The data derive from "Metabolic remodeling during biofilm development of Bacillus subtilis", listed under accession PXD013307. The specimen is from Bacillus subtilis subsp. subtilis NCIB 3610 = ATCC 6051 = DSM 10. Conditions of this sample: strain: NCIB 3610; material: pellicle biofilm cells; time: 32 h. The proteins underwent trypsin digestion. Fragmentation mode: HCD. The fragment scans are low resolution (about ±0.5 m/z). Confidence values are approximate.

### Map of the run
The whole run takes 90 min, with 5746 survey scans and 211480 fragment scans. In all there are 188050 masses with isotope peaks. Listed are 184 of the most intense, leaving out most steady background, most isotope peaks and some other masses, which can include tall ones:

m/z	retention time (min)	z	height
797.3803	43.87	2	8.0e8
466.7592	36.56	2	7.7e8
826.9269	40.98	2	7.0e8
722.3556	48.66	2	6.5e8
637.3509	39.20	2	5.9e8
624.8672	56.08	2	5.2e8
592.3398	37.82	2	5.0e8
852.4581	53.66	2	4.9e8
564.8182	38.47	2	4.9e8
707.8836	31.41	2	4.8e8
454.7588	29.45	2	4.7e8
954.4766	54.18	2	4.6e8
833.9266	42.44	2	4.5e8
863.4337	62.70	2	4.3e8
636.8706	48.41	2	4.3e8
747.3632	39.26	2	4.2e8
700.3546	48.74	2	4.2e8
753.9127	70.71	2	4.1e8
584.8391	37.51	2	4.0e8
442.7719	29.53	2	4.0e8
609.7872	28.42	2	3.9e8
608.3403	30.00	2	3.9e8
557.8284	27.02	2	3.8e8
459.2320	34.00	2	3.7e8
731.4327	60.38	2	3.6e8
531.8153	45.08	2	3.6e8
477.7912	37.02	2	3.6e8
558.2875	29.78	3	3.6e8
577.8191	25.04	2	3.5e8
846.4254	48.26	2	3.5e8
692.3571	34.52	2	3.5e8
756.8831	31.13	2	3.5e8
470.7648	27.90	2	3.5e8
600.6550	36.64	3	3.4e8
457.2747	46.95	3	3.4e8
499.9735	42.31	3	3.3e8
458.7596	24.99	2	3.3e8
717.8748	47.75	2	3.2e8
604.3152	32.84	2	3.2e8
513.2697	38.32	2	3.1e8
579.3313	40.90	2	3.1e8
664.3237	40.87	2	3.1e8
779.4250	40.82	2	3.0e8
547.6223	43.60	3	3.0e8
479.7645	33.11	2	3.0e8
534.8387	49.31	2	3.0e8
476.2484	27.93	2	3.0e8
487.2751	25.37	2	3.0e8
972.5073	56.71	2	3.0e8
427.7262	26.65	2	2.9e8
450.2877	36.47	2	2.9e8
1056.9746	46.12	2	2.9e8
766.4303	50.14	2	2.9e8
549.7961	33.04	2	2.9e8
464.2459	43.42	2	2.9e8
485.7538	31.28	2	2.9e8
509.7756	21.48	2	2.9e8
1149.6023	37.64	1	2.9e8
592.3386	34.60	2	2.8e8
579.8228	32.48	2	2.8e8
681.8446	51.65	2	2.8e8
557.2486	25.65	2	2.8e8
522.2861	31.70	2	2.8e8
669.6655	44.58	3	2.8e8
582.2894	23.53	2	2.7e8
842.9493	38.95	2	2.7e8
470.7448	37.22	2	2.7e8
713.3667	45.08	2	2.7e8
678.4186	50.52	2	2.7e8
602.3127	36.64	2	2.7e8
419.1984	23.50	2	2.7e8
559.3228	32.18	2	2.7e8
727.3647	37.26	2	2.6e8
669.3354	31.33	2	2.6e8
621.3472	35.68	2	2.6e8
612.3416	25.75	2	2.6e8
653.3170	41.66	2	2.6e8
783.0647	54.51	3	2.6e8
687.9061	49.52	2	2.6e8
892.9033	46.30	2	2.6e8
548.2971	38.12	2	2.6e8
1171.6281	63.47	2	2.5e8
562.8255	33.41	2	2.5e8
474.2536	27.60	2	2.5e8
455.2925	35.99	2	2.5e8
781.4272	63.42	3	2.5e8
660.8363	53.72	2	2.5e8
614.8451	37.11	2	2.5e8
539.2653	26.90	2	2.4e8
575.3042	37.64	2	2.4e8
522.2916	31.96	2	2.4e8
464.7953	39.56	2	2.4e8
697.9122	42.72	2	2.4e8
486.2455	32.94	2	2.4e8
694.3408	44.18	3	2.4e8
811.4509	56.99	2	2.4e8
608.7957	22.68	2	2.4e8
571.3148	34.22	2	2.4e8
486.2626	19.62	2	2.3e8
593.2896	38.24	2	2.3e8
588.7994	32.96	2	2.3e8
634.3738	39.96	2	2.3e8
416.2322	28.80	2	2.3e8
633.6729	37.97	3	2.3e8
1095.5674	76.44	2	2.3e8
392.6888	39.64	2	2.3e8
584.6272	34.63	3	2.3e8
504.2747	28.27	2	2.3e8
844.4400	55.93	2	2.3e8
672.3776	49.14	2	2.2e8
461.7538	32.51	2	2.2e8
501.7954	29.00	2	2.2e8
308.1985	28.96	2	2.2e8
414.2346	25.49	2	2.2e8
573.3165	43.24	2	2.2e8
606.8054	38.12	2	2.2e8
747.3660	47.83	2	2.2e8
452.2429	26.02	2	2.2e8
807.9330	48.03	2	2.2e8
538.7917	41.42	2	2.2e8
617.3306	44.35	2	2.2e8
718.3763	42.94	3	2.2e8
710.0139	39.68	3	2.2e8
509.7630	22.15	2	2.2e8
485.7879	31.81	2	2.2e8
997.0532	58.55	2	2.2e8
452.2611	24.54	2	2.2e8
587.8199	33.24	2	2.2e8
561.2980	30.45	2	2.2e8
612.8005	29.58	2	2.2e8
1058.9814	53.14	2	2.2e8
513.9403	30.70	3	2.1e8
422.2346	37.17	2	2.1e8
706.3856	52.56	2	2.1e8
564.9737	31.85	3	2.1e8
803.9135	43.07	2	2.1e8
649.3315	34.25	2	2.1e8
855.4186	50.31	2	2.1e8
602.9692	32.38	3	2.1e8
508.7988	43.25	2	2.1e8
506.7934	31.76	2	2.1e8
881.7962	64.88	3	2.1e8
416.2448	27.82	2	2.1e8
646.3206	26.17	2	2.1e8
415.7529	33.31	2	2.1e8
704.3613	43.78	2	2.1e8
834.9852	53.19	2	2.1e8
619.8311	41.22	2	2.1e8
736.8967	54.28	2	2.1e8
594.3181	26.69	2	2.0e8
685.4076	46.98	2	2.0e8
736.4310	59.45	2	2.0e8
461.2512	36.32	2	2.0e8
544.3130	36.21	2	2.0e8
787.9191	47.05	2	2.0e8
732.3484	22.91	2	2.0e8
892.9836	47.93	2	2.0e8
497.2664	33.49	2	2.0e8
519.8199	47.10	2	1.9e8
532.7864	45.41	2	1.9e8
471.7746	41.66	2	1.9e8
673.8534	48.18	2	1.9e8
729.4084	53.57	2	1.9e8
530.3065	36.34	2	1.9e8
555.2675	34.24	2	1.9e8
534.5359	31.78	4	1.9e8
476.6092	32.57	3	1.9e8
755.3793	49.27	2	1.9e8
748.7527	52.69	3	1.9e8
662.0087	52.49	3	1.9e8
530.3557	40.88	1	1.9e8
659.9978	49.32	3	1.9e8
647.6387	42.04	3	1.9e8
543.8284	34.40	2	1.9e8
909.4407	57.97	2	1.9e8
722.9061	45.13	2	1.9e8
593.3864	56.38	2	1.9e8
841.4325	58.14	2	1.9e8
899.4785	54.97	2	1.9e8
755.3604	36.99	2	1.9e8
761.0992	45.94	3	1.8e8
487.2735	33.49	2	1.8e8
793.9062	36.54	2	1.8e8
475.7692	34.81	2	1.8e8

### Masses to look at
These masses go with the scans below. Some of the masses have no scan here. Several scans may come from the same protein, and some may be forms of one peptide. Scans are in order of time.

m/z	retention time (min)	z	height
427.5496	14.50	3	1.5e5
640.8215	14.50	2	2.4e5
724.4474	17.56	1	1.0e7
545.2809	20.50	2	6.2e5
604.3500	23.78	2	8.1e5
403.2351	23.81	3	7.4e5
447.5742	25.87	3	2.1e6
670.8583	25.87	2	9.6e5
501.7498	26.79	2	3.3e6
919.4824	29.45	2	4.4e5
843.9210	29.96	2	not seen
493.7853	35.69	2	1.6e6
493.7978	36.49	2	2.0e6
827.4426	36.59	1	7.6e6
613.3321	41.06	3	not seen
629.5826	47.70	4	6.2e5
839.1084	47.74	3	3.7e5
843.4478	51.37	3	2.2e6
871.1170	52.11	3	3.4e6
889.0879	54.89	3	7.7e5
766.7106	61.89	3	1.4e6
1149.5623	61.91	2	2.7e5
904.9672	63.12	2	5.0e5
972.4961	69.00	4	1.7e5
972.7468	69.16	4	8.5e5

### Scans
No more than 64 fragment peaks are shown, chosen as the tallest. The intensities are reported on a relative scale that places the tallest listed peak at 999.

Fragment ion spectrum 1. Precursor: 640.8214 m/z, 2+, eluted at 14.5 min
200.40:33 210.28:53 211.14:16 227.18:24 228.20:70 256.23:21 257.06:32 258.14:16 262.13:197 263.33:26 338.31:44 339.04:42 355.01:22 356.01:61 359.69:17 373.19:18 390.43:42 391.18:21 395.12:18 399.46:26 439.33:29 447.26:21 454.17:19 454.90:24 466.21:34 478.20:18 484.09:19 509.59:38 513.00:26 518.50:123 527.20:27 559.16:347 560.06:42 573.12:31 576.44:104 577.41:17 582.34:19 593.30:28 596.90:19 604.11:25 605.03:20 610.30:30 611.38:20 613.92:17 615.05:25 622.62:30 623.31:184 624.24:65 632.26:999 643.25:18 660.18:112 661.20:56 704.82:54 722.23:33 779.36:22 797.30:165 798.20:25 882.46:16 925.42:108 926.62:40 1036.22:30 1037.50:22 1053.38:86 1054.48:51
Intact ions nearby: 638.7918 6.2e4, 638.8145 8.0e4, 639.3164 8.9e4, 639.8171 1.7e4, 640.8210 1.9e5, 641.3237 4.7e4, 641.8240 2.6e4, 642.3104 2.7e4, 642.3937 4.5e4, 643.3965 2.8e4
Peaks accounted for: 262.13 = y2, 559.16 = y5, 660.18 = y6, 797.30 = y7, 925.42 = y8, 1053.38 = y9, 527.20 = y9++, 576.44 = y10++, 356.01 = b3, 484.09 = b4, 722.23 = b6, 779.36 = y7-H2O, 339.04 = b3-NH3, 466.21 = b4-H2O, 604.11 = b5-NH3, 560.06 = y5 M+1, 661.20 = y6 M+1, 798.20 = y7 M+1, 1054.48 = y9 M+1
Likeliest peptide: QVQQHTPAESR (confidence 0.99)
From: Polyketide synthase PksM (pksM, P40872)

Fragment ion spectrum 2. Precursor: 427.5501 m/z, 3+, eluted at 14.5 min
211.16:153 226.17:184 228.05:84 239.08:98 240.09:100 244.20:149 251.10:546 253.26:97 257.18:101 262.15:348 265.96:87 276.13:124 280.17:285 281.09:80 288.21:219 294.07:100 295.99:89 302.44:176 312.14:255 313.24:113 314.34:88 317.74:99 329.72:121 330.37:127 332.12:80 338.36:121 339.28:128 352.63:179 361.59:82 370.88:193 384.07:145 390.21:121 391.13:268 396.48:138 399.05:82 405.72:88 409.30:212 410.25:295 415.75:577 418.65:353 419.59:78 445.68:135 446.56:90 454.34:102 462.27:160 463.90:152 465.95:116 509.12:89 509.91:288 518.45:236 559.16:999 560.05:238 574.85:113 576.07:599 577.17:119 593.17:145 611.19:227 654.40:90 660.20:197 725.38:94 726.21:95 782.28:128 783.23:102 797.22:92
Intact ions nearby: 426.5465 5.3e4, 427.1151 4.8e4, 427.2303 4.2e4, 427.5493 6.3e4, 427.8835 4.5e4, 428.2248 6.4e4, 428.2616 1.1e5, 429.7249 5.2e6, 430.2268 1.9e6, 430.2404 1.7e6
Same neutral mass as scan 1, at another charge and at about the same time. Recurring here: scan 1's y2, y5, y6 and y7.
Peaks accounted for: 262.15 = y2, 391.13 = y3, 462.27 = y4, 559.16 = y5, 280.17 = y5++, 660.20 = y6, 797.22 = y7, 399.05 = y7++, 228.05 = b2, 361.59 = b6++, 410.25 = b7++, 445.68 = b8++, 560.05 = y5 M+1
Likeliest peptide: QVQQHTPAESR (confidence 0.99)
From: Polyketide synthase PksM (pksM, P40872)

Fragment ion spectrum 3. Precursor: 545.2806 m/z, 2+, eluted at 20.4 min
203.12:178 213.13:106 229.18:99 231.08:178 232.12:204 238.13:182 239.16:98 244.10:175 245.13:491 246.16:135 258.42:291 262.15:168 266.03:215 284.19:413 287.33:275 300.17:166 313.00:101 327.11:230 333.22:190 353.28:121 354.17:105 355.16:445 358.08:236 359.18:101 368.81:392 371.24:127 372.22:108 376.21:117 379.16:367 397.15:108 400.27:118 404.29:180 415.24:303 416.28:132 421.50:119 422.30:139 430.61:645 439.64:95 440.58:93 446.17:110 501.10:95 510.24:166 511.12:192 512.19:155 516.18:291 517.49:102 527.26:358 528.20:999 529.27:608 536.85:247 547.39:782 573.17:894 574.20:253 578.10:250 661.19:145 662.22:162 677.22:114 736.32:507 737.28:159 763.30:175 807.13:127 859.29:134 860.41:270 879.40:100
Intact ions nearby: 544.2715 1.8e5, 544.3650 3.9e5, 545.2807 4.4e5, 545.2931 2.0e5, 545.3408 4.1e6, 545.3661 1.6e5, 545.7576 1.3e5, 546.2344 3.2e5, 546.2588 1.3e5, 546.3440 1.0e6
Peaks accounted for: 262.15 = y2, 333.22 = y3, 446.17 = y4, 547.39 = y5, 661.19 = y6, 859.29 = y8, 430.61 = y8++, 231.08 = b2, 244.10 = y2-H2O, 213.13 = b2-H2O, 203.12 = a2, 300.17 = a3
Likeliest peptide: ETPTNTLASR (confidence 0.99)
From: Polyketide synthase PksM (pksM, P40872)

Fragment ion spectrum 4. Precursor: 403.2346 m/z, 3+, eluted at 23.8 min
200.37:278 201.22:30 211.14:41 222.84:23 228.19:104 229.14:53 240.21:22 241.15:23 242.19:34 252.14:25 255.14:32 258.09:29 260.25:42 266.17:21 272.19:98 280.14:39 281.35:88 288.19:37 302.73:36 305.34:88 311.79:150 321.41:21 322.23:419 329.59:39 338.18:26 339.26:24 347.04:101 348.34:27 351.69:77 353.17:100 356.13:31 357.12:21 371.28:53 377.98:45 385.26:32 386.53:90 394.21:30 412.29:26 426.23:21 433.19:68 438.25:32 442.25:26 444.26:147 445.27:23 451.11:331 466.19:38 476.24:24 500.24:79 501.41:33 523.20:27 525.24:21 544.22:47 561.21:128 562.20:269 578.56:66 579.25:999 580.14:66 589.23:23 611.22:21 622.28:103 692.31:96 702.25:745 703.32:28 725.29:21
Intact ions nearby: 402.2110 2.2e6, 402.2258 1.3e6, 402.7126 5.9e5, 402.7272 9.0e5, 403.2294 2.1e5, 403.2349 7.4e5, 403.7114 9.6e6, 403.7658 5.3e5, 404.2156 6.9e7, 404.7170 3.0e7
Peaks accounted for: 272.19 = y2, 371.28 = y3, 500.24 = y4, 353.17 = b3, 466.19 = b4, 501.41 = y4 M+1
Likeliest peptide: RPVIGGQEVPR (confidence 0.90)
From: Polyketide synthase PksM (pksM, P40872)

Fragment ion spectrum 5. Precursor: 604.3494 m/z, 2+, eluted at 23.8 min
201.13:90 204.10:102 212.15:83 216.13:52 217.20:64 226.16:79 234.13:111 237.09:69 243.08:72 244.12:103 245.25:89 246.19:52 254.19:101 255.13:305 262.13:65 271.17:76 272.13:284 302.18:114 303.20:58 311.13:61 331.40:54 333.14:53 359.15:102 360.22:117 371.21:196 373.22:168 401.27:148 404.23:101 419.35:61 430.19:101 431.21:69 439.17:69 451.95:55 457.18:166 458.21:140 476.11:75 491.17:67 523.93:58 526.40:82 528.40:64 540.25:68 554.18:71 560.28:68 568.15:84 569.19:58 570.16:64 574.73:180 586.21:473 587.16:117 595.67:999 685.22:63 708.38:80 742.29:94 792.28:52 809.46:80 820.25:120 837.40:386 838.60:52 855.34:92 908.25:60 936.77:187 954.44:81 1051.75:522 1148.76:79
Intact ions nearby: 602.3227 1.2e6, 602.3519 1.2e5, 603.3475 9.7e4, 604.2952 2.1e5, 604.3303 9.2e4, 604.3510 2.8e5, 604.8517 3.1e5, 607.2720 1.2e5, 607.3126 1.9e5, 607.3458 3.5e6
Peaks accounted for: 272.13 = y2, 371.21 = y3, 685.22 = y6, 742.29 = y7, 855.34 = y8, 954.44 = y9, 1051.75 = y10, 526.40 = y10++, 254.19 = b2, 708.38 = b7, 837.40 = b8, 255.13 = y2-NH3, 237.09 = b2-NH3, 226.16 = a2, 809.46 = a8, 595.67 = prec-H2O++, 838.60 = b8 M+1
Likeliest peptide: RPVIGGQEVPR (confidence 0.99)
From: Polyketide synthase PksM (pksM, P40872)

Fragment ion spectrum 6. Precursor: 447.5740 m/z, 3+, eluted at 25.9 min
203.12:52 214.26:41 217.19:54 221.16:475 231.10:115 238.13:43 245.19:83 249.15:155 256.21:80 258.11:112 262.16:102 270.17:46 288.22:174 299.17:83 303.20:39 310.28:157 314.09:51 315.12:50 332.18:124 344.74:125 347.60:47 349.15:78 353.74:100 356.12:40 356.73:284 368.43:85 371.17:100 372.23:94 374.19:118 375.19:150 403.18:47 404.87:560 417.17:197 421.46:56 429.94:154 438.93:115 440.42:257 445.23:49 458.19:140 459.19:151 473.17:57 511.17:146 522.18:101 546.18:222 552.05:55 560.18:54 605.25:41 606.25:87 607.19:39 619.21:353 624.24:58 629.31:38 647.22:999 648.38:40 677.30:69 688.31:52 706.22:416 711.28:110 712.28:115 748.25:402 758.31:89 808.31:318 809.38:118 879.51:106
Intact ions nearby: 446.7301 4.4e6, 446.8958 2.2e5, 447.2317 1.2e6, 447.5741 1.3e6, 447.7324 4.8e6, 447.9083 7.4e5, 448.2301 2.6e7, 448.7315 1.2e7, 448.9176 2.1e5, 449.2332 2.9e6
Peaks accounted for: 303.20 = y2, 374.19 = y3, 511.17 = y4, 256.21 = y4++, 624.24 = y5, 711.28 = y6, 808.31 = y7, 404.87 = y7++, 879.51 = y8, 440.42 = y8++, 221.16 = b2, 349.15 = b3, 606.25 = y5-H2O, 203.12 = b2-H2O, 445.23 = b4-NH3, 607.19 = y5-H2O M+1, 809.38 = y7 M+1
Likeliest peptide: YGQIAPSLHAQR (confidence 0.99)
From: Polyketide synthase PksM (pksM, P40872)

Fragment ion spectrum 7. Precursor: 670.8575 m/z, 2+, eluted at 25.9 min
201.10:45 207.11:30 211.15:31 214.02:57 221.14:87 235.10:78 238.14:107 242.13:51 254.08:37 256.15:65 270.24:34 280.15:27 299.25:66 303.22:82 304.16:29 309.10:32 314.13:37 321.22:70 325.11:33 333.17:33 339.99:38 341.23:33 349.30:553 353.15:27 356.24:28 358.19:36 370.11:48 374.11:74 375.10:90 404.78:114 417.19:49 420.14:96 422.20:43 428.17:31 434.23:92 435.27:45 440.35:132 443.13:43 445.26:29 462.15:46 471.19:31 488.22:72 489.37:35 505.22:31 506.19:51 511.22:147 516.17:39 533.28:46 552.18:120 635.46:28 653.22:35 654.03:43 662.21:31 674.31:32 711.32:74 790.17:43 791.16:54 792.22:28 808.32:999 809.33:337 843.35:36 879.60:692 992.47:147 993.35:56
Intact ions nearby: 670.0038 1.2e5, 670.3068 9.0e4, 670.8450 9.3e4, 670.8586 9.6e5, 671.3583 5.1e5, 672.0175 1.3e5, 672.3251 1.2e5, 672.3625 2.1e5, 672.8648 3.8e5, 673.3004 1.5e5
The same neutral mass as scan 6, in a different charge state and at about the same time. Recurring here: that scan's y2, y3, y4, y6, y7, y7++, y8 and y8++.
Peaks accounted for: 303.22 = y2, 374.11 = y3, 511.22 = y4, 711.32 = y6, 808.32 = y7, 404.78 = y7++, 879.60 = y8, 440.35 = y8++, 992.47 = y9, 221.14 = b2, 349.30 = b3, 462.15 = b4, 533.28 = b5, 445.26 = b4-NH3, 516.17 = b5-NH3, 321.22 = a3, 434.23 = a4, 505.22 = a5, 809.33 = y7 M+1, 993.35 = y9 M+1
Likeliest peptide: YGQIAPSLHAQR (confidence 0.99)
From: Polyketide synthase PksM (pksM, P40872)

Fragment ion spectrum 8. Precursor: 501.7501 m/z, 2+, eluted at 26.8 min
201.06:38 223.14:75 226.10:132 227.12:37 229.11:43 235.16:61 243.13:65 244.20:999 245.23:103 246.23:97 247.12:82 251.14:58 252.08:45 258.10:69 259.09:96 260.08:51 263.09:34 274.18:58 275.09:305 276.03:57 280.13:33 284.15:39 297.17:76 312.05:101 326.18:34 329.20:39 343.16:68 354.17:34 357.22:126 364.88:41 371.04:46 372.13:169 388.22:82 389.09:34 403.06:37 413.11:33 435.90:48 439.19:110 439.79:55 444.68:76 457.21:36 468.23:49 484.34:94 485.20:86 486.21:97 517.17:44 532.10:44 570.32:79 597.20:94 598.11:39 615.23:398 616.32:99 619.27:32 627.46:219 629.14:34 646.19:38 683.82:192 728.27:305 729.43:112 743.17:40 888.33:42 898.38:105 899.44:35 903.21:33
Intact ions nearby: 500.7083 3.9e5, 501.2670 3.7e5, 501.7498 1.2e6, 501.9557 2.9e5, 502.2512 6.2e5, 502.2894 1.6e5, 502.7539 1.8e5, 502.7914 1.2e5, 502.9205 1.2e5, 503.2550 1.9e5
Peaks accounted for: 244.20 = y2, 357.22 = y3, 486.21 = y4, 615.23 = y5, 728.27 = y6, 888.33 = y7, 275.09 = b2, 388.22 = b3, 517.17 = b4, 646.19 = b5, 226.10 = y2-H2O, 468.23 = y4-H2O, 597.20 = y5-H2O, 258.10 = b2-NH3, 371.04 = b3-NH3, 629.14 = b5-NH3, 598.11 = y5-H2O M+1, 616.32 = y5 M+1, 729.43 = y6 M+1
Likeliest peptide: NC[Carbamidomethyl]IEEIPK (confidence 0.99)
From: Polyketide synthase PksM (pksM, P40872)

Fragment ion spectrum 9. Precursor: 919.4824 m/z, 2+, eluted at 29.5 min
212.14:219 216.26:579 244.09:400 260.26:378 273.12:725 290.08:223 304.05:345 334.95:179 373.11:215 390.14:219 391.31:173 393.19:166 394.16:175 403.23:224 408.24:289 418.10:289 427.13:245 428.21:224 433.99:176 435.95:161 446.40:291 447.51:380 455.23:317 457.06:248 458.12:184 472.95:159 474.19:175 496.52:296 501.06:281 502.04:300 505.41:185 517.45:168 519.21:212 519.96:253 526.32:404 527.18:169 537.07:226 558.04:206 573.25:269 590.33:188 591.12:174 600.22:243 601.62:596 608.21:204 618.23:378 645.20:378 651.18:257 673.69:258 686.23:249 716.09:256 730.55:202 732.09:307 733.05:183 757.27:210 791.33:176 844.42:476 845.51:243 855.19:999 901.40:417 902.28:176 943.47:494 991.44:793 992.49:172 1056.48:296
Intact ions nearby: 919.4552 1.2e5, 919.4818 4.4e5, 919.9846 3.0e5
Peaks accounted for: 260.26 = y2, 991.44 = y9, 496.52 = y9++, 216.26 = b2, 273.12 = b3, 537.07 = b5, 418.10 = b4-H2O, 519.21 = b5-H2O, 618.23 = b6-H2O, 408.24 = a4, 992.49 = y9 M+1
Likeliest peptide: TNGYTVPNPHAQAQVIK (confidence 0.99)
From: Polyketide synthase PksM (pksM, P40872)

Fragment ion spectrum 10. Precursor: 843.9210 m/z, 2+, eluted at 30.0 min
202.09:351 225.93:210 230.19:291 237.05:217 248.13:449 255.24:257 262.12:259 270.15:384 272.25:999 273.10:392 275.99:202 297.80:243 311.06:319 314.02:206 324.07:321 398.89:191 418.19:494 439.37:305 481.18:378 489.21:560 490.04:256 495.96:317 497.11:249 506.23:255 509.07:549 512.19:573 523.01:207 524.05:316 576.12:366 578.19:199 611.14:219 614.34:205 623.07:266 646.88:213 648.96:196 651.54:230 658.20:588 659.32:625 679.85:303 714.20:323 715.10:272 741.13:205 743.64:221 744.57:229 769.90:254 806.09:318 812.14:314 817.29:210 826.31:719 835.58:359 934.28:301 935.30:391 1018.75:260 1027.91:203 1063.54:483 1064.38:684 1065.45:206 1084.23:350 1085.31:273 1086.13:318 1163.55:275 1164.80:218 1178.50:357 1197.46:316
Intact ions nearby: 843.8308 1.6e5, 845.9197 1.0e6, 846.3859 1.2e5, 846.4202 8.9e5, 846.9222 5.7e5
Peaks accounted for: 248.13 = y2, 418.19 = y4, 489.21 = y5, 659.32 = y7, 202.09 = b2, 1084.23 = b11, 1197.46 = b12, 481.18 = a5, 509.07 = b5 or y11++, 1085.31 = b11 M+1
Likeliest peptide: SNIGHC[Carbamidomethyl]ESAAGIAGLTK isolated at M+1 (confidence 0.98)
From: Polyketide synthase PksM (pksM, P40872)

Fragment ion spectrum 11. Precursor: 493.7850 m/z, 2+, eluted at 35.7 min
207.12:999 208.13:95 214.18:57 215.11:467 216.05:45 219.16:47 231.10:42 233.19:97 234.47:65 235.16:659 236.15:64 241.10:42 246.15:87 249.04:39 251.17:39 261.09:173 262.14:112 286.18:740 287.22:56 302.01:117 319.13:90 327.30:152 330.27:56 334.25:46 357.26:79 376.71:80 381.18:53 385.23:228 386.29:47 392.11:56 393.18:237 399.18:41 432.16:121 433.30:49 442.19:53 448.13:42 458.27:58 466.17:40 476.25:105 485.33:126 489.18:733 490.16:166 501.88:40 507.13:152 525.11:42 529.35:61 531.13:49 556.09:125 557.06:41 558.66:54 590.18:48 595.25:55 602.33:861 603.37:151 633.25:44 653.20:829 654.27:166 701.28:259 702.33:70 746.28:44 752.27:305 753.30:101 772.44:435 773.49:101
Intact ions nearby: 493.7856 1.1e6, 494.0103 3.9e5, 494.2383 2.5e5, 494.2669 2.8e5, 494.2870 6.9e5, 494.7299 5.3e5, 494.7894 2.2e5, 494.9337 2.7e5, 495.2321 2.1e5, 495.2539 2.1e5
Peaks accounted for: 319.13 = y3, 432.16 = y4, 489.18 = y5, 602.33 = y6, 701.28 = y7, 772.44 = y8, 215.11 = b2, 286.18 = b3, 385.23 = b4, 214.18 = y2-H2O, 357.26 = a4, 302.01 = y6++ or y3-NH3, 386.29 = b4 M+1, 433.30 = y4 M+1, 490.16 = y5 M+1, 603.37 = y6 M+1, 702.33 = y7 M+1, 773.49 = y8 M+1
Likeliest peptide: DVAVIGISGR (confidence 0.99)
From: Polyketide synthase PksM (pksM, P40872)

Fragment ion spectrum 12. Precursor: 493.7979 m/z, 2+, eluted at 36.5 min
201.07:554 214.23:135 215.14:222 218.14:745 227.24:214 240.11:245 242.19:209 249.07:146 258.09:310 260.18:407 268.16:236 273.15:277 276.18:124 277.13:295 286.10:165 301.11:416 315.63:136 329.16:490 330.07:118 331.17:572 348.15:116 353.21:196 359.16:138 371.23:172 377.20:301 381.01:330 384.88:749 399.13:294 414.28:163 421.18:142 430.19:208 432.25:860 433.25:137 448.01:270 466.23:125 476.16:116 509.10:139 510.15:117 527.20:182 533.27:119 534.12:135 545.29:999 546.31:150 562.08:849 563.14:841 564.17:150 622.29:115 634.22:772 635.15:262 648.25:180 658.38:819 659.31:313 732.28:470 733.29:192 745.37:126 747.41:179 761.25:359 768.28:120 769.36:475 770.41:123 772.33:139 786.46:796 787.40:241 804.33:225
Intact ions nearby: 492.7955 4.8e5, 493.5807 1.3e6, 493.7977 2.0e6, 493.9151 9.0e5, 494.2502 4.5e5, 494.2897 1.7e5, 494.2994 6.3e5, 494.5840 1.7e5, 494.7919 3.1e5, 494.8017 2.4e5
Peaks accounted for: 260.18 = y2, 331.17 = y3, 432.25 = y4, 545.29 = y5, 273.15 = y5++, 658.38 = y6, 786.46 = y7, 201.07 = b2, 329.16 = b3, 242.19 = y2-H2O, 301.11 = a3, 433.25 = y4 M+1, 546.31 = y5 M+1, 659.31 = y6 M+1, 787.40 = y7 M+1
Likeliest peptide: AEQLLTAIK (confidence 0.99)
From: Polyketide synthase PksM (pksM, P40872)

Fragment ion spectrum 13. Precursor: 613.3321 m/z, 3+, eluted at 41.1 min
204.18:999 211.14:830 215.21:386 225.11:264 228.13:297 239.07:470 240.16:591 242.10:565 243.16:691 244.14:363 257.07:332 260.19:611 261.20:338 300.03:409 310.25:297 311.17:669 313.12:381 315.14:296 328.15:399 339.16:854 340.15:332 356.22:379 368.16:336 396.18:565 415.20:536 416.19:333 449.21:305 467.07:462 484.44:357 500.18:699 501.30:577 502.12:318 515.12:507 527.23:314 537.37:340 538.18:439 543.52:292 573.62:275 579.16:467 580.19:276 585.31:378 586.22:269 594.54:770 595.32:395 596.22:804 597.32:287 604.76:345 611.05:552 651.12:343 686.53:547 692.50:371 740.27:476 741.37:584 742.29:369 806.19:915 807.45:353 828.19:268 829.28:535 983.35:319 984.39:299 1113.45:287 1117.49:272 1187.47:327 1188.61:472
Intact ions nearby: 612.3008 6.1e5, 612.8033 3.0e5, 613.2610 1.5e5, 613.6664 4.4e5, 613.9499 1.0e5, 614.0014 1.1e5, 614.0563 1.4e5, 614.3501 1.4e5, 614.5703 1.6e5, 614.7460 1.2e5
Peaks accounted for: 260.19 = y2, 579.16 = y5, 692.50 = y6, 829.28 = y7, 1187.47 = y11, 594.54 = y11++, 686.53 = y13++, 543.52 = y15+++, 211.14 = b2, 339.16 = b3, 467.07 = b4, 538.18 = b5, 573.62 = b11++, 740.27 = b14++, 242.10 = y2-H2O, 311.17 = a3, 651.12 = y12++ or b6
Likeliest peptide: PLQQAIADGDHIYGVIK (confidence 0.99)
From: Polyketide synthase PksM (pksM, P40872)

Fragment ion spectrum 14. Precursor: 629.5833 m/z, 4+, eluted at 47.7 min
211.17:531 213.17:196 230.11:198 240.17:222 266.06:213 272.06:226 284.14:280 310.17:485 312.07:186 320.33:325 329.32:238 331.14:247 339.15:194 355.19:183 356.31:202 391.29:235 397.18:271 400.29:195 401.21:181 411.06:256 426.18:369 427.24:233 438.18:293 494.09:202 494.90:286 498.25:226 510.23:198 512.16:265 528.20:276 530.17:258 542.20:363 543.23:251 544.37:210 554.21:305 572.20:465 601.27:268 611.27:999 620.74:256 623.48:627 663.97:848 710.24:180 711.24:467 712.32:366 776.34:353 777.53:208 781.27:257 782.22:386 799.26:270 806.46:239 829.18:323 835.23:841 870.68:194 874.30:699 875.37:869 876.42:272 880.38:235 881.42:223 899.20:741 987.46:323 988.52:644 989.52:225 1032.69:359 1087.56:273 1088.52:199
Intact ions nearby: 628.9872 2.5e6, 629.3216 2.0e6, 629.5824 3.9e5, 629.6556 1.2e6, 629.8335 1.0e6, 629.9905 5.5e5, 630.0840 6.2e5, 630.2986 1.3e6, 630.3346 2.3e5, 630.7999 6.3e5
Peaks accounted for: 272.06 = y2, 1032.69 = y8, 835.23 = y15++, 870.68 = y16++, 899.20 = y17++, 572.20 = b6, 776.34 = b8, 799.26 = b17++, 711.24 = b21+++, 530.17 = y4-H2O, 554.21 = b6-H2O, 781.27 = b23+++ or y23-H2O+++, 806.46 = y6 or y14++, 777.53 = b8 M+1
Likeliest peptide: RAGLSSFGAGGSNAHIILEEYIPR (confidence 0.99)
From: Polyketide synthase PksM (pksM, P40872)

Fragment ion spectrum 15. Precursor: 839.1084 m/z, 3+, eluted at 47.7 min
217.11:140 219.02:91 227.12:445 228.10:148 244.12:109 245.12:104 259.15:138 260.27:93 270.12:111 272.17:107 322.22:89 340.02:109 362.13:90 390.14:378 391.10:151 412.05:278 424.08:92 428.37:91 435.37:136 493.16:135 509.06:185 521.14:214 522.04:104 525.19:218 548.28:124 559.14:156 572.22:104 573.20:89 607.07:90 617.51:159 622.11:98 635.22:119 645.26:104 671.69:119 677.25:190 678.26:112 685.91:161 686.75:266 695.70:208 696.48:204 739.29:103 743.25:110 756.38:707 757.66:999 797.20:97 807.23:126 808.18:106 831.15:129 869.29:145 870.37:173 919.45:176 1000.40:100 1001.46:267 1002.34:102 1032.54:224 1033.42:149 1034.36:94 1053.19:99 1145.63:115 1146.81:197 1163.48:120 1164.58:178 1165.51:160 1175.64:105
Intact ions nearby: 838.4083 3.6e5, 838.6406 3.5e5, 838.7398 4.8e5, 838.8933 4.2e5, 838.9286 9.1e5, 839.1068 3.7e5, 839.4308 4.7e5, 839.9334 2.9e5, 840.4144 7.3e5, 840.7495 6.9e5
The same neutral mass as scan 14, at another charge and at about the same time. Recurring here: that scan's b6, y2, y8 and y16++.
Peaks accounted for: 272.17 = y2, 548.28 = y4, 677.25 = y5, 919.45 = y7, 1032.54 = y8, 1145.63 = y9, 870.37 = y16++, 572.22 = b6, 617.51 = b14++, 685.91 = b15++, 757.66 = y22-H2O+++, 1033.42 = y8 M+1
Likeliest peptide: RAGLSSFGAGGSNAHIILEEYIPR (confidence 0.99)
From: Polyketide synthase PksM (pksM, P40872)

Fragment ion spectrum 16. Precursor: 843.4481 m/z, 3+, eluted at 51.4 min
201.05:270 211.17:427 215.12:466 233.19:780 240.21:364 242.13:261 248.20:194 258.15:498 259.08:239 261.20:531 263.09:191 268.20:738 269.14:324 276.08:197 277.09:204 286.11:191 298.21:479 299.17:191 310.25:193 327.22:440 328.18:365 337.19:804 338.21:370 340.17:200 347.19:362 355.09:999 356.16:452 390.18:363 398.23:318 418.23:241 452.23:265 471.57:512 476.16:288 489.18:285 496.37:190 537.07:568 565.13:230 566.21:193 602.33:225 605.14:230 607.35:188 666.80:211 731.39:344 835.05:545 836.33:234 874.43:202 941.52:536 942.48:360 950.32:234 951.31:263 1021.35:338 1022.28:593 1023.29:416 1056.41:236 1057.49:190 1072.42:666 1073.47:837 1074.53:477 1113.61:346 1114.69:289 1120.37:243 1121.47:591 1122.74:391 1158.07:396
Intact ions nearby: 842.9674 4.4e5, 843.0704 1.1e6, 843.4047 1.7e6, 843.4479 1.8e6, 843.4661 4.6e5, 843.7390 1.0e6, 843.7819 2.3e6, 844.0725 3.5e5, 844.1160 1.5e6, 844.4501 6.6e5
Peaks accounted for: 248.20 = y2, 418.23 = y4, 489.18 = y5, 602.33 = y6, 731.39 = y7, 941.52 = y9, 1113.61 = y11, 1158.07 = y23++, 215.12 = b2, 1073.47 = b10, 607.35 = b12-H2O++, 1056.41 = y10 or b21++, 942.48 = y9 M+1, 1074.53 = b10 M+1, 1114.69 = y11 M+1
Likeliest peptide: TISYLEAHGTGTALGDPIEIAGLTK (confidence 0.90)
From: Polyketide synthase PksM (pksM, P40872)

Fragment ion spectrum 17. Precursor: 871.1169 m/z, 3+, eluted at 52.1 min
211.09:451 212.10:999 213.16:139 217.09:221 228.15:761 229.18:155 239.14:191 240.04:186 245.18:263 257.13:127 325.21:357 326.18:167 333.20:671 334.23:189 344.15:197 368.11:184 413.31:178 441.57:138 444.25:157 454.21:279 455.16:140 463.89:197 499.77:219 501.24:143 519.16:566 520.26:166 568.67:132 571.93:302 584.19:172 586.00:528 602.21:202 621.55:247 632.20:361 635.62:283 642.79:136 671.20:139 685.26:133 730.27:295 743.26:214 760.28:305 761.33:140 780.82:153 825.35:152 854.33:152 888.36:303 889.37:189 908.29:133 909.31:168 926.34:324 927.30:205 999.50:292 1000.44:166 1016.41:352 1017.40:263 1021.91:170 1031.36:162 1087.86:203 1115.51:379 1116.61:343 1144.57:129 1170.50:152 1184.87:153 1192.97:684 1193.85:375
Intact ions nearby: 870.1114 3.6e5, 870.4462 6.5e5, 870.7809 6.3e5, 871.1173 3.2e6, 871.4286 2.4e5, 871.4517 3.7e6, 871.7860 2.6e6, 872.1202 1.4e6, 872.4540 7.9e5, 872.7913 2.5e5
Peaks accounted for: 333.20 = y2, 519.16 = y4, 632.20 = y5, 760.28 = y6, 888.36 = y7, 1016.41 = y8, 1115.51 = y9, 730.27 = y12++, 780.82 = y13++, 1144.57 = y19++, 1192.97 = y20++, 228.15 = b2, 325.21 = b3, 926.34 = b16++, 743.26 = y6-NH3, 520.26 = y4 M+1, 761.33 = y6 M+1, 889.37 = y7 M+1, 1017.40 = y8 M+1
Likeliest peptide: LNPNIEFSHTPFVVQQQLGEWK (confidence 0.99)
From: Polyketide synthase PksM (pksM, P40872)

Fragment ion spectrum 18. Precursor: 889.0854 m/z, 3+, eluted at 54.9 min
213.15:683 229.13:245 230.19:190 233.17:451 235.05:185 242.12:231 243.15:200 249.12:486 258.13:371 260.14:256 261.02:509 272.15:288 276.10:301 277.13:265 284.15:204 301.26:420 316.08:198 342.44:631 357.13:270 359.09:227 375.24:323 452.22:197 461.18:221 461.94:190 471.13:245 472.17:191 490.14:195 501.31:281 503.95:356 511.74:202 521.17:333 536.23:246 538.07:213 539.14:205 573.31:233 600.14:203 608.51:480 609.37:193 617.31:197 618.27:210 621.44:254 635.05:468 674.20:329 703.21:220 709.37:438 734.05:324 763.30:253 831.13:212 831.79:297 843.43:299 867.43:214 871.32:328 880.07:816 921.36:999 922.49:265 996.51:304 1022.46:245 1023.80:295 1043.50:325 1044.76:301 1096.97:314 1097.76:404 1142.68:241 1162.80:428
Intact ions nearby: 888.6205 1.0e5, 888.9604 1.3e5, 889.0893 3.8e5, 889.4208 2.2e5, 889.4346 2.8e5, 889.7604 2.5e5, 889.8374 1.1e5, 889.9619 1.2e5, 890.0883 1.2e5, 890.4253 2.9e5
Peaks accounted for: 709.37 = y6, 921.36 = y8, 461.18 = y8++, 511.74 = y9++, 996.51 = y18++, 261.02 = b2, 674.20 = b6, 233.17 = a2, 1022.46 = y9 or b19++, 922.49 = y8 M+1
Likeliest peptide: LFLQTAYASIEDAGYTPDSLC[Carbamidomethyl]SSR (confidence 0.90)
From: Polyketide synthase PksM (pksM, P40872)

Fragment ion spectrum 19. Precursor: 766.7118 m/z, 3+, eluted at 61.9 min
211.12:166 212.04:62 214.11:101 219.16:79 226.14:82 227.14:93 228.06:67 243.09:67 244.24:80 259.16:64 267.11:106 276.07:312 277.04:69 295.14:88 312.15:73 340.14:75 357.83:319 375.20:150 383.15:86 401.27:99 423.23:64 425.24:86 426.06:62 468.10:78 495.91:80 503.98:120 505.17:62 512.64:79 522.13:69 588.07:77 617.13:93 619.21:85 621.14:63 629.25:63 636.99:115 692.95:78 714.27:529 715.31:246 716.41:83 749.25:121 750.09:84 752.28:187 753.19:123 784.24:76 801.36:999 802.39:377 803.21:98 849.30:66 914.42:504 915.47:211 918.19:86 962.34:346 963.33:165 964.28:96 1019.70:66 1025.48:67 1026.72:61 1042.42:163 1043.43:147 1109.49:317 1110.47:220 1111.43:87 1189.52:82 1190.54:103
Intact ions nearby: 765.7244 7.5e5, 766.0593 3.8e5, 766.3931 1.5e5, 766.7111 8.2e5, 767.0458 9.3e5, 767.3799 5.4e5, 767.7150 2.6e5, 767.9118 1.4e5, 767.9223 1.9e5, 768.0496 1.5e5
Peaks accounted for: 375.20 = y3, 503.98 = y4, 617.13 = y5, 714.27 = y6, 357.83 = y6++, 801.36 = y7, 401.27 = y7++, 914.42 = y8, 1042.42 = y9, 1189.52 = y10, 636.99 = b5, 752.28 = b6, 849.30 = b7, 425.24 = b7++, 1109.49 = b9, 692.95 = b11++, 749.25 = b12++, 1025.48 = y9-NH3, 619.21 = b5-H2O, 962.34 = b8 or b16++, 715.31 = y6 M+1, 802.39 = y7 M+1, 915.47 = y8 M+1, 1110.47 = b9 M+1
Likeliest peptide: DMDKFDPLFFQISPLEAER (confidence 0.99)
From: Polyketide synthase PksM (pksM, P40872)

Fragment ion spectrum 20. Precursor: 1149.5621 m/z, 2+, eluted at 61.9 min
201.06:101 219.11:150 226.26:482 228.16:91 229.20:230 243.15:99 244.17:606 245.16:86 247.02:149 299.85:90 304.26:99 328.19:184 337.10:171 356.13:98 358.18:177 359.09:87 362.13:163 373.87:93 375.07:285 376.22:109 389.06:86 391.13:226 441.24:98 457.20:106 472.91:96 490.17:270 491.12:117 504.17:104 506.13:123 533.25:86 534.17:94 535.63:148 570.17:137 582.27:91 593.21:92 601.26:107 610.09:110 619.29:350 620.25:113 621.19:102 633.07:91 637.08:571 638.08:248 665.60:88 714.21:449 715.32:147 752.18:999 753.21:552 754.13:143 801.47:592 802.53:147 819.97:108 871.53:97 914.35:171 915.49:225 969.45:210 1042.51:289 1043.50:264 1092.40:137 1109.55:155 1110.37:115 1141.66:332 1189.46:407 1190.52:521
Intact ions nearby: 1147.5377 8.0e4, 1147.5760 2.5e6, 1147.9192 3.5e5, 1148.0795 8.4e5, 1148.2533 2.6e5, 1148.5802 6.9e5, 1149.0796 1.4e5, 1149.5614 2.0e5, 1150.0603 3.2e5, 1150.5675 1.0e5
Same neutral mass as scan 19, in a different charge state and at about the same time. The peaks in common include that scan's b9, y3, y4, y6, y7, y8, y9 and y10.
Peaks accounted for: 304.26 = y2, 375.07 = y3, 504.17 = y4, 714.21 = y6, 801.47 = y7, 914.35 = y8, 1042.51 = y9, 1189.46 = y10, 247.02 = b2, 362.13 = b3, 490.17 = b4, 637.08 = b5, 752.18 = b6, 1109.55 = b9, 472.91 = b4-NH3, 619.29 = b5-H2O, 219.11 = a2, 1092.40 = b9-NH3 or y18++, 491.12 = b4 M+1, 638.08 = b5 M+1, 715.32 = y6 M+1, 753.21 = b6 M+1, 802.53 = y7 M+1, 1110.37 = b9 M+1
Likeliest peptide: DMDKFDPLFFQISPLEAER (confidence 0.99)
From: Polyketide synthase PksM (pksM, P40872)

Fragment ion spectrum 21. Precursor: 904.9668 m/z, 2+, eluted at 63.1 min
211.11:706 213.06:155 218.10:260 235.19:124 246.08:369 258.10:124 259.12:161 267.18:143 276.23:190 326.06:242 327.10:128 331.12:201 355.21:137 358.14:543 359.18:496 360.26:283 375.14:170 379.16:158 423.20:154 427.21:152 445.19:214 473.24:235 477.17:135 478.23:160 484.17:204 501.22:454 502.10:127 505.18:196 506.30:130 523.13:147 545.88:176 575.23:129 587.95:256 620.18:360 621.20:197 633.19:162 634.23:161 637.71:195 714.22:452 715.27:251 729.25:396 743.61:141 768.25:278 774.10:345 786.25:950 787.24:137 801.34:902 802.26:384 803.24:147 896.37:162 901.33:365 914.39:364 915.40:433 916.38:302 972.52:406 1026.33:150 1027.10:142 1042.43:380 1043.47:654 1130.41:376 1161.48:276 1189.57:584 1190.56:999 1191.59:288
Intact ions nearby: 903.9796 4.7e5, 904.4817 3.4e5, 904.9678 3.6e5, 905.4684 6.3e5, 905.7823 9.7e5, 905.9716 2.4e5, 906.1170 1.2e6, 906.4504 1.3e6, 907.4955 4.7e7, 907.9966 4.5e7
Compared with scan 20, the neutral mass is about 489.19 Da lighter. The peaks in common include scan 20's y3, y6, y7, y8, y9 and y10. Moved by the same mass: that scan's b9 to 620.18 (b5 here).
Peaks accounted for: 375.14 = y3, 714.22 = y6, 801.34 = y7, 914.39 = y8, 1042.43 = y9, 1189.57 = y10, 774.10 = y13++, 473.24 = b4, 620.18 = b5, 445.19 = a4, 715.27 = y6 M+1, 802.26 = y7 M+1
Likeliest peptide: FDPLFFQISPLEAER (confidence 0.99)
From: Polyketide synthase PksM (pksM, P40872)

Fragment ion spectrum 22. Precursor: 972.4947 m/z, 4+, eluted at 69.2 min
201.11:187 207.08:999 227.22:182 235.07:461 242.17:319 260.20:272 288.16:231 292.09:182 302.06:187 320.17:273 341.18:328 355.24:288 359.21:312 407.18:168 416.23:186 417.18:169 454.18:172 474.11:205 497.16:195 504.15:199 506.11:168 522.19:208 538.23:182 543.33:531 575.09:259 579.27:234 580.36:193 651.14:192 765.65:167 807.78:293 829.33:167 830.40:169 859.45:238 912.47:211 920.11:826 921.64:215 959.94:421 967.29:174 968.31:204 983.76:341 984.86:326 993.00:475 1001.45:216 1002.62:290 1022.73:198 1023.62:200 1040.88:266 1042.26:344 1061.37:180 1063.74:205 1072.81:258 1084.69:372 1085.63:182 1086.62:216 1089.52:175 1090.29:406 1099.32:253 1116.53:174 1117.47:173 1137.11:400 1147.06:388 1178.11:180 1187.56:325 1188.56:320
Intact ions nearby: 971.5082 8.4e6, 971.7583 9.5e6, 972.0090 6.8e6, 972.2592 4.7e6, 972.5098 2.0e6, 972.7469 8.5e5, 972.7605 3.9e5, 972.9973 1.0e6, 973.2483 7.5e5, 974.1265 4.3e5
Relative to scan 13, the neutral mass is about 2048.98 Da heavier. Recurring here: scan 13's y2, y5, y7 and y11.
Peaks accounted for: 260.20 = y2, 359.21 = y3, 416.23 = y4, 579.27 = y5, 829.33 = y7, 1001.45 = y9, 1116.53 = y10, 1187.56 = y11, 983.76 = y18++, 1089.52 = y20++, 859.45 = y25+++, 235.07 = b2, 292.09 = b3, 407.18 = b4, 522.19 = b5, 912.47 = b9, 242.17 = y2-H2O, 341.18 = y3-H2O, 504.15 = b5-H2O, 575.09 = b6-H2O, 207.08 = a2, 968.31 = prec-H2O++++
Likeliest peptide: SFGDDADGFVDGEGVGAIVLKPLQQAIADGDHIYGVIK (confidence 0.99)
From: Polyketide synthase PksM (pksM, P40872)

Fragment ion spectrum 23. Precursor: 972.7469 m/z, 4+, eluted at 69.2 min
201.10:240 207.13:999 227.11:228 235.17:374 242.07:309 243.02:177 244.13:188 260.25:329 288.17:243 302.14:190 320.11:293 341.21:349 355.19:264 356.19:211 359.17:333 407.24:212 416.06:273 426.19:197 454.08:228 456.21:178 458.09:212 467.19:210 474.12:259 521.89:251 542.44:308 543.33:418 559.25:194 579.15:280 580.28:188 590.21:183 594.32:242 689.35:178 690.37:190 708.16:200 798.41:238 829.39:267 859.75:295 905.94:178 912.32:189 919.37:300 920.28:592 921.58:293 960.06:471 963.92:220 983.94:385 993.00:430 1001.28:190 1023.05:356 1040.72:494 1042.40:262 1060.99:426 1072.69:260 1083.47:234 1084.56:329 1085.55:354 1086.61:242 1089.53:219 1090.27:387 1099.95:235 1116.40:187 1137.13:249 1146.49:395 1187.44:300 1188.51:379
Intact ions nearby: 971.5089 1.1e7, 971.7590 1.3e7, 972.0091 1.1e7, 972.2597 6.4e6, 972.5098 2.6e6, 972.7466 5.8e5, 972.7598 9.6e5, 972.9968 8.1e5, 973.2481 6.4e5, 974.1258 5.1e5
Peaks accounted for: 260.25 = y2, 359.17 = y3, 416.06 = y4, 579.15 = y5, 829.39 = y7, 1001.28 = y9, 1116.40 = y10, 1187.44 = y11, 594.32 = y11++, 1089.53 = y20++, 1146.49 = y21++, 1060.99 = y31+++, 235.17 = b2, 407.24 = b4, 708.16 = b7, 912.32 = b9, 242.07 = y2-H2O, 341.21 = y3-H2O, 207.13 = a2
Likeliest peptide: SFGDDADGFVDGEGVGAIVLKPLQQAIADGDHIYGVIK isolated at M+1 (confidence 0.70) or SFGDDADGFVDGEGVGAIVLKPLQQ[Deamidated]AIADGDHIYGVIK (confidence 0.10) or SFGDDADGFVDGEGVGAIVLKPLQ[Deamidated]QAIADGDHIYGVIK (confidence 0.10)
From: Polyketide synthase PksM (pksM, P40872)

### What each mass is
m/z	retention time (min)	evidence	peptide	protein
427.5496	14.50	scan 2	QVQQHTPAESR	pksM
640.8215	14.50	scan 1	QVQQHTPAESR	pksM
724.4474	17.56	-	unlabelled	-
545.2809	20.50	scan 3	ETPTNTLASR	pksM
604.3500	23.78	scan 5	RPVIGGQEVPR	pksM
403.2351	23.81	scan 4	RPVIGGQEVPR	pksM
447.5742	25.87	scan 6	YGQIAPSLHAQR	pksM
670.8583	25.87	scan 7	YGQIAPSLHAQR	pksM
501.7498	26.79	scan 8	NC[Carbamidomethyl]IEEIPK	pksM
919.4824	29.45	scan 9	TNGYTVPNPHAQAQVIK	pksM
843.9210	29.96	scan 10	SNIGHC[Carbamidomethyl]ESAAGIAGLTK isolated at M+1	pksM
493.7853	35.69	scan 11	DVAVIGISGR	pksM
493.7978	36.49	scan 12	AEQLLTAIK	pksM
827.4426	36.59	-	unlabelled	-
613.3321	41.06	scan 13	PLQQAIADGDHIYGVIK	pksM
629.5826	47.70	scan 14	RAGLSSFGAGGSNAHIILEEYIPR	pksM
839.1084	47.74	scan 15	RAGLSSFGAGGSNAHIILEEYIPR	pksM
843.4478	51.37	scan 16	TISYLEAHGTGTALGDPIEIAGLTK	pksM
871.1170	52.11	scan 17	LNPNIEFSHTPFVVQQQLGEWK	pksM
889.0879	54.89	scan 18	LFLQTAYASIEDAGYTPDSLC[Carbamidomethyl]SSR	pksM
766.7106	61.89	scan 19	DMDKFDPLFFQISPLEAER	pksM
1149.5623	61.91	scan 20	DMDKFDPLFFQISPLEAER	pksM
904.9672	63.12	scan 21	FDPLFFQISPLEAER	pksM
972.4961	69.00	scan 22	SFGDDADGFVDGEGVGAIVLKPLQQAIADGDHIYGVIK	pksM
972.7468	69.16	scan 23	SFGDDADGFVDGEGVGAIVLKPLQQAIADGDHIYGVIK isolated at M+1 (modification uncertain)	pksM

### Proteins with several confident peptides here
- Scans 1, 2, 3, 4, 5, 6, 7, 8, 9, 10, 11, 12, 13, 14, 15, 16, 17, 18, 19, 20, 21, 22 and 23: 17 peptides of Polyketide synthase PksM (pksM, P40872). These scans cover residues 2274-2284, 2311-2330, 2349-2356, 2385-2403, 2410-2433, 2529-2566, 2576-2592, 2604-2628, 2647-2663, 2670-2738 and 2766-2774 of its 4262 residues.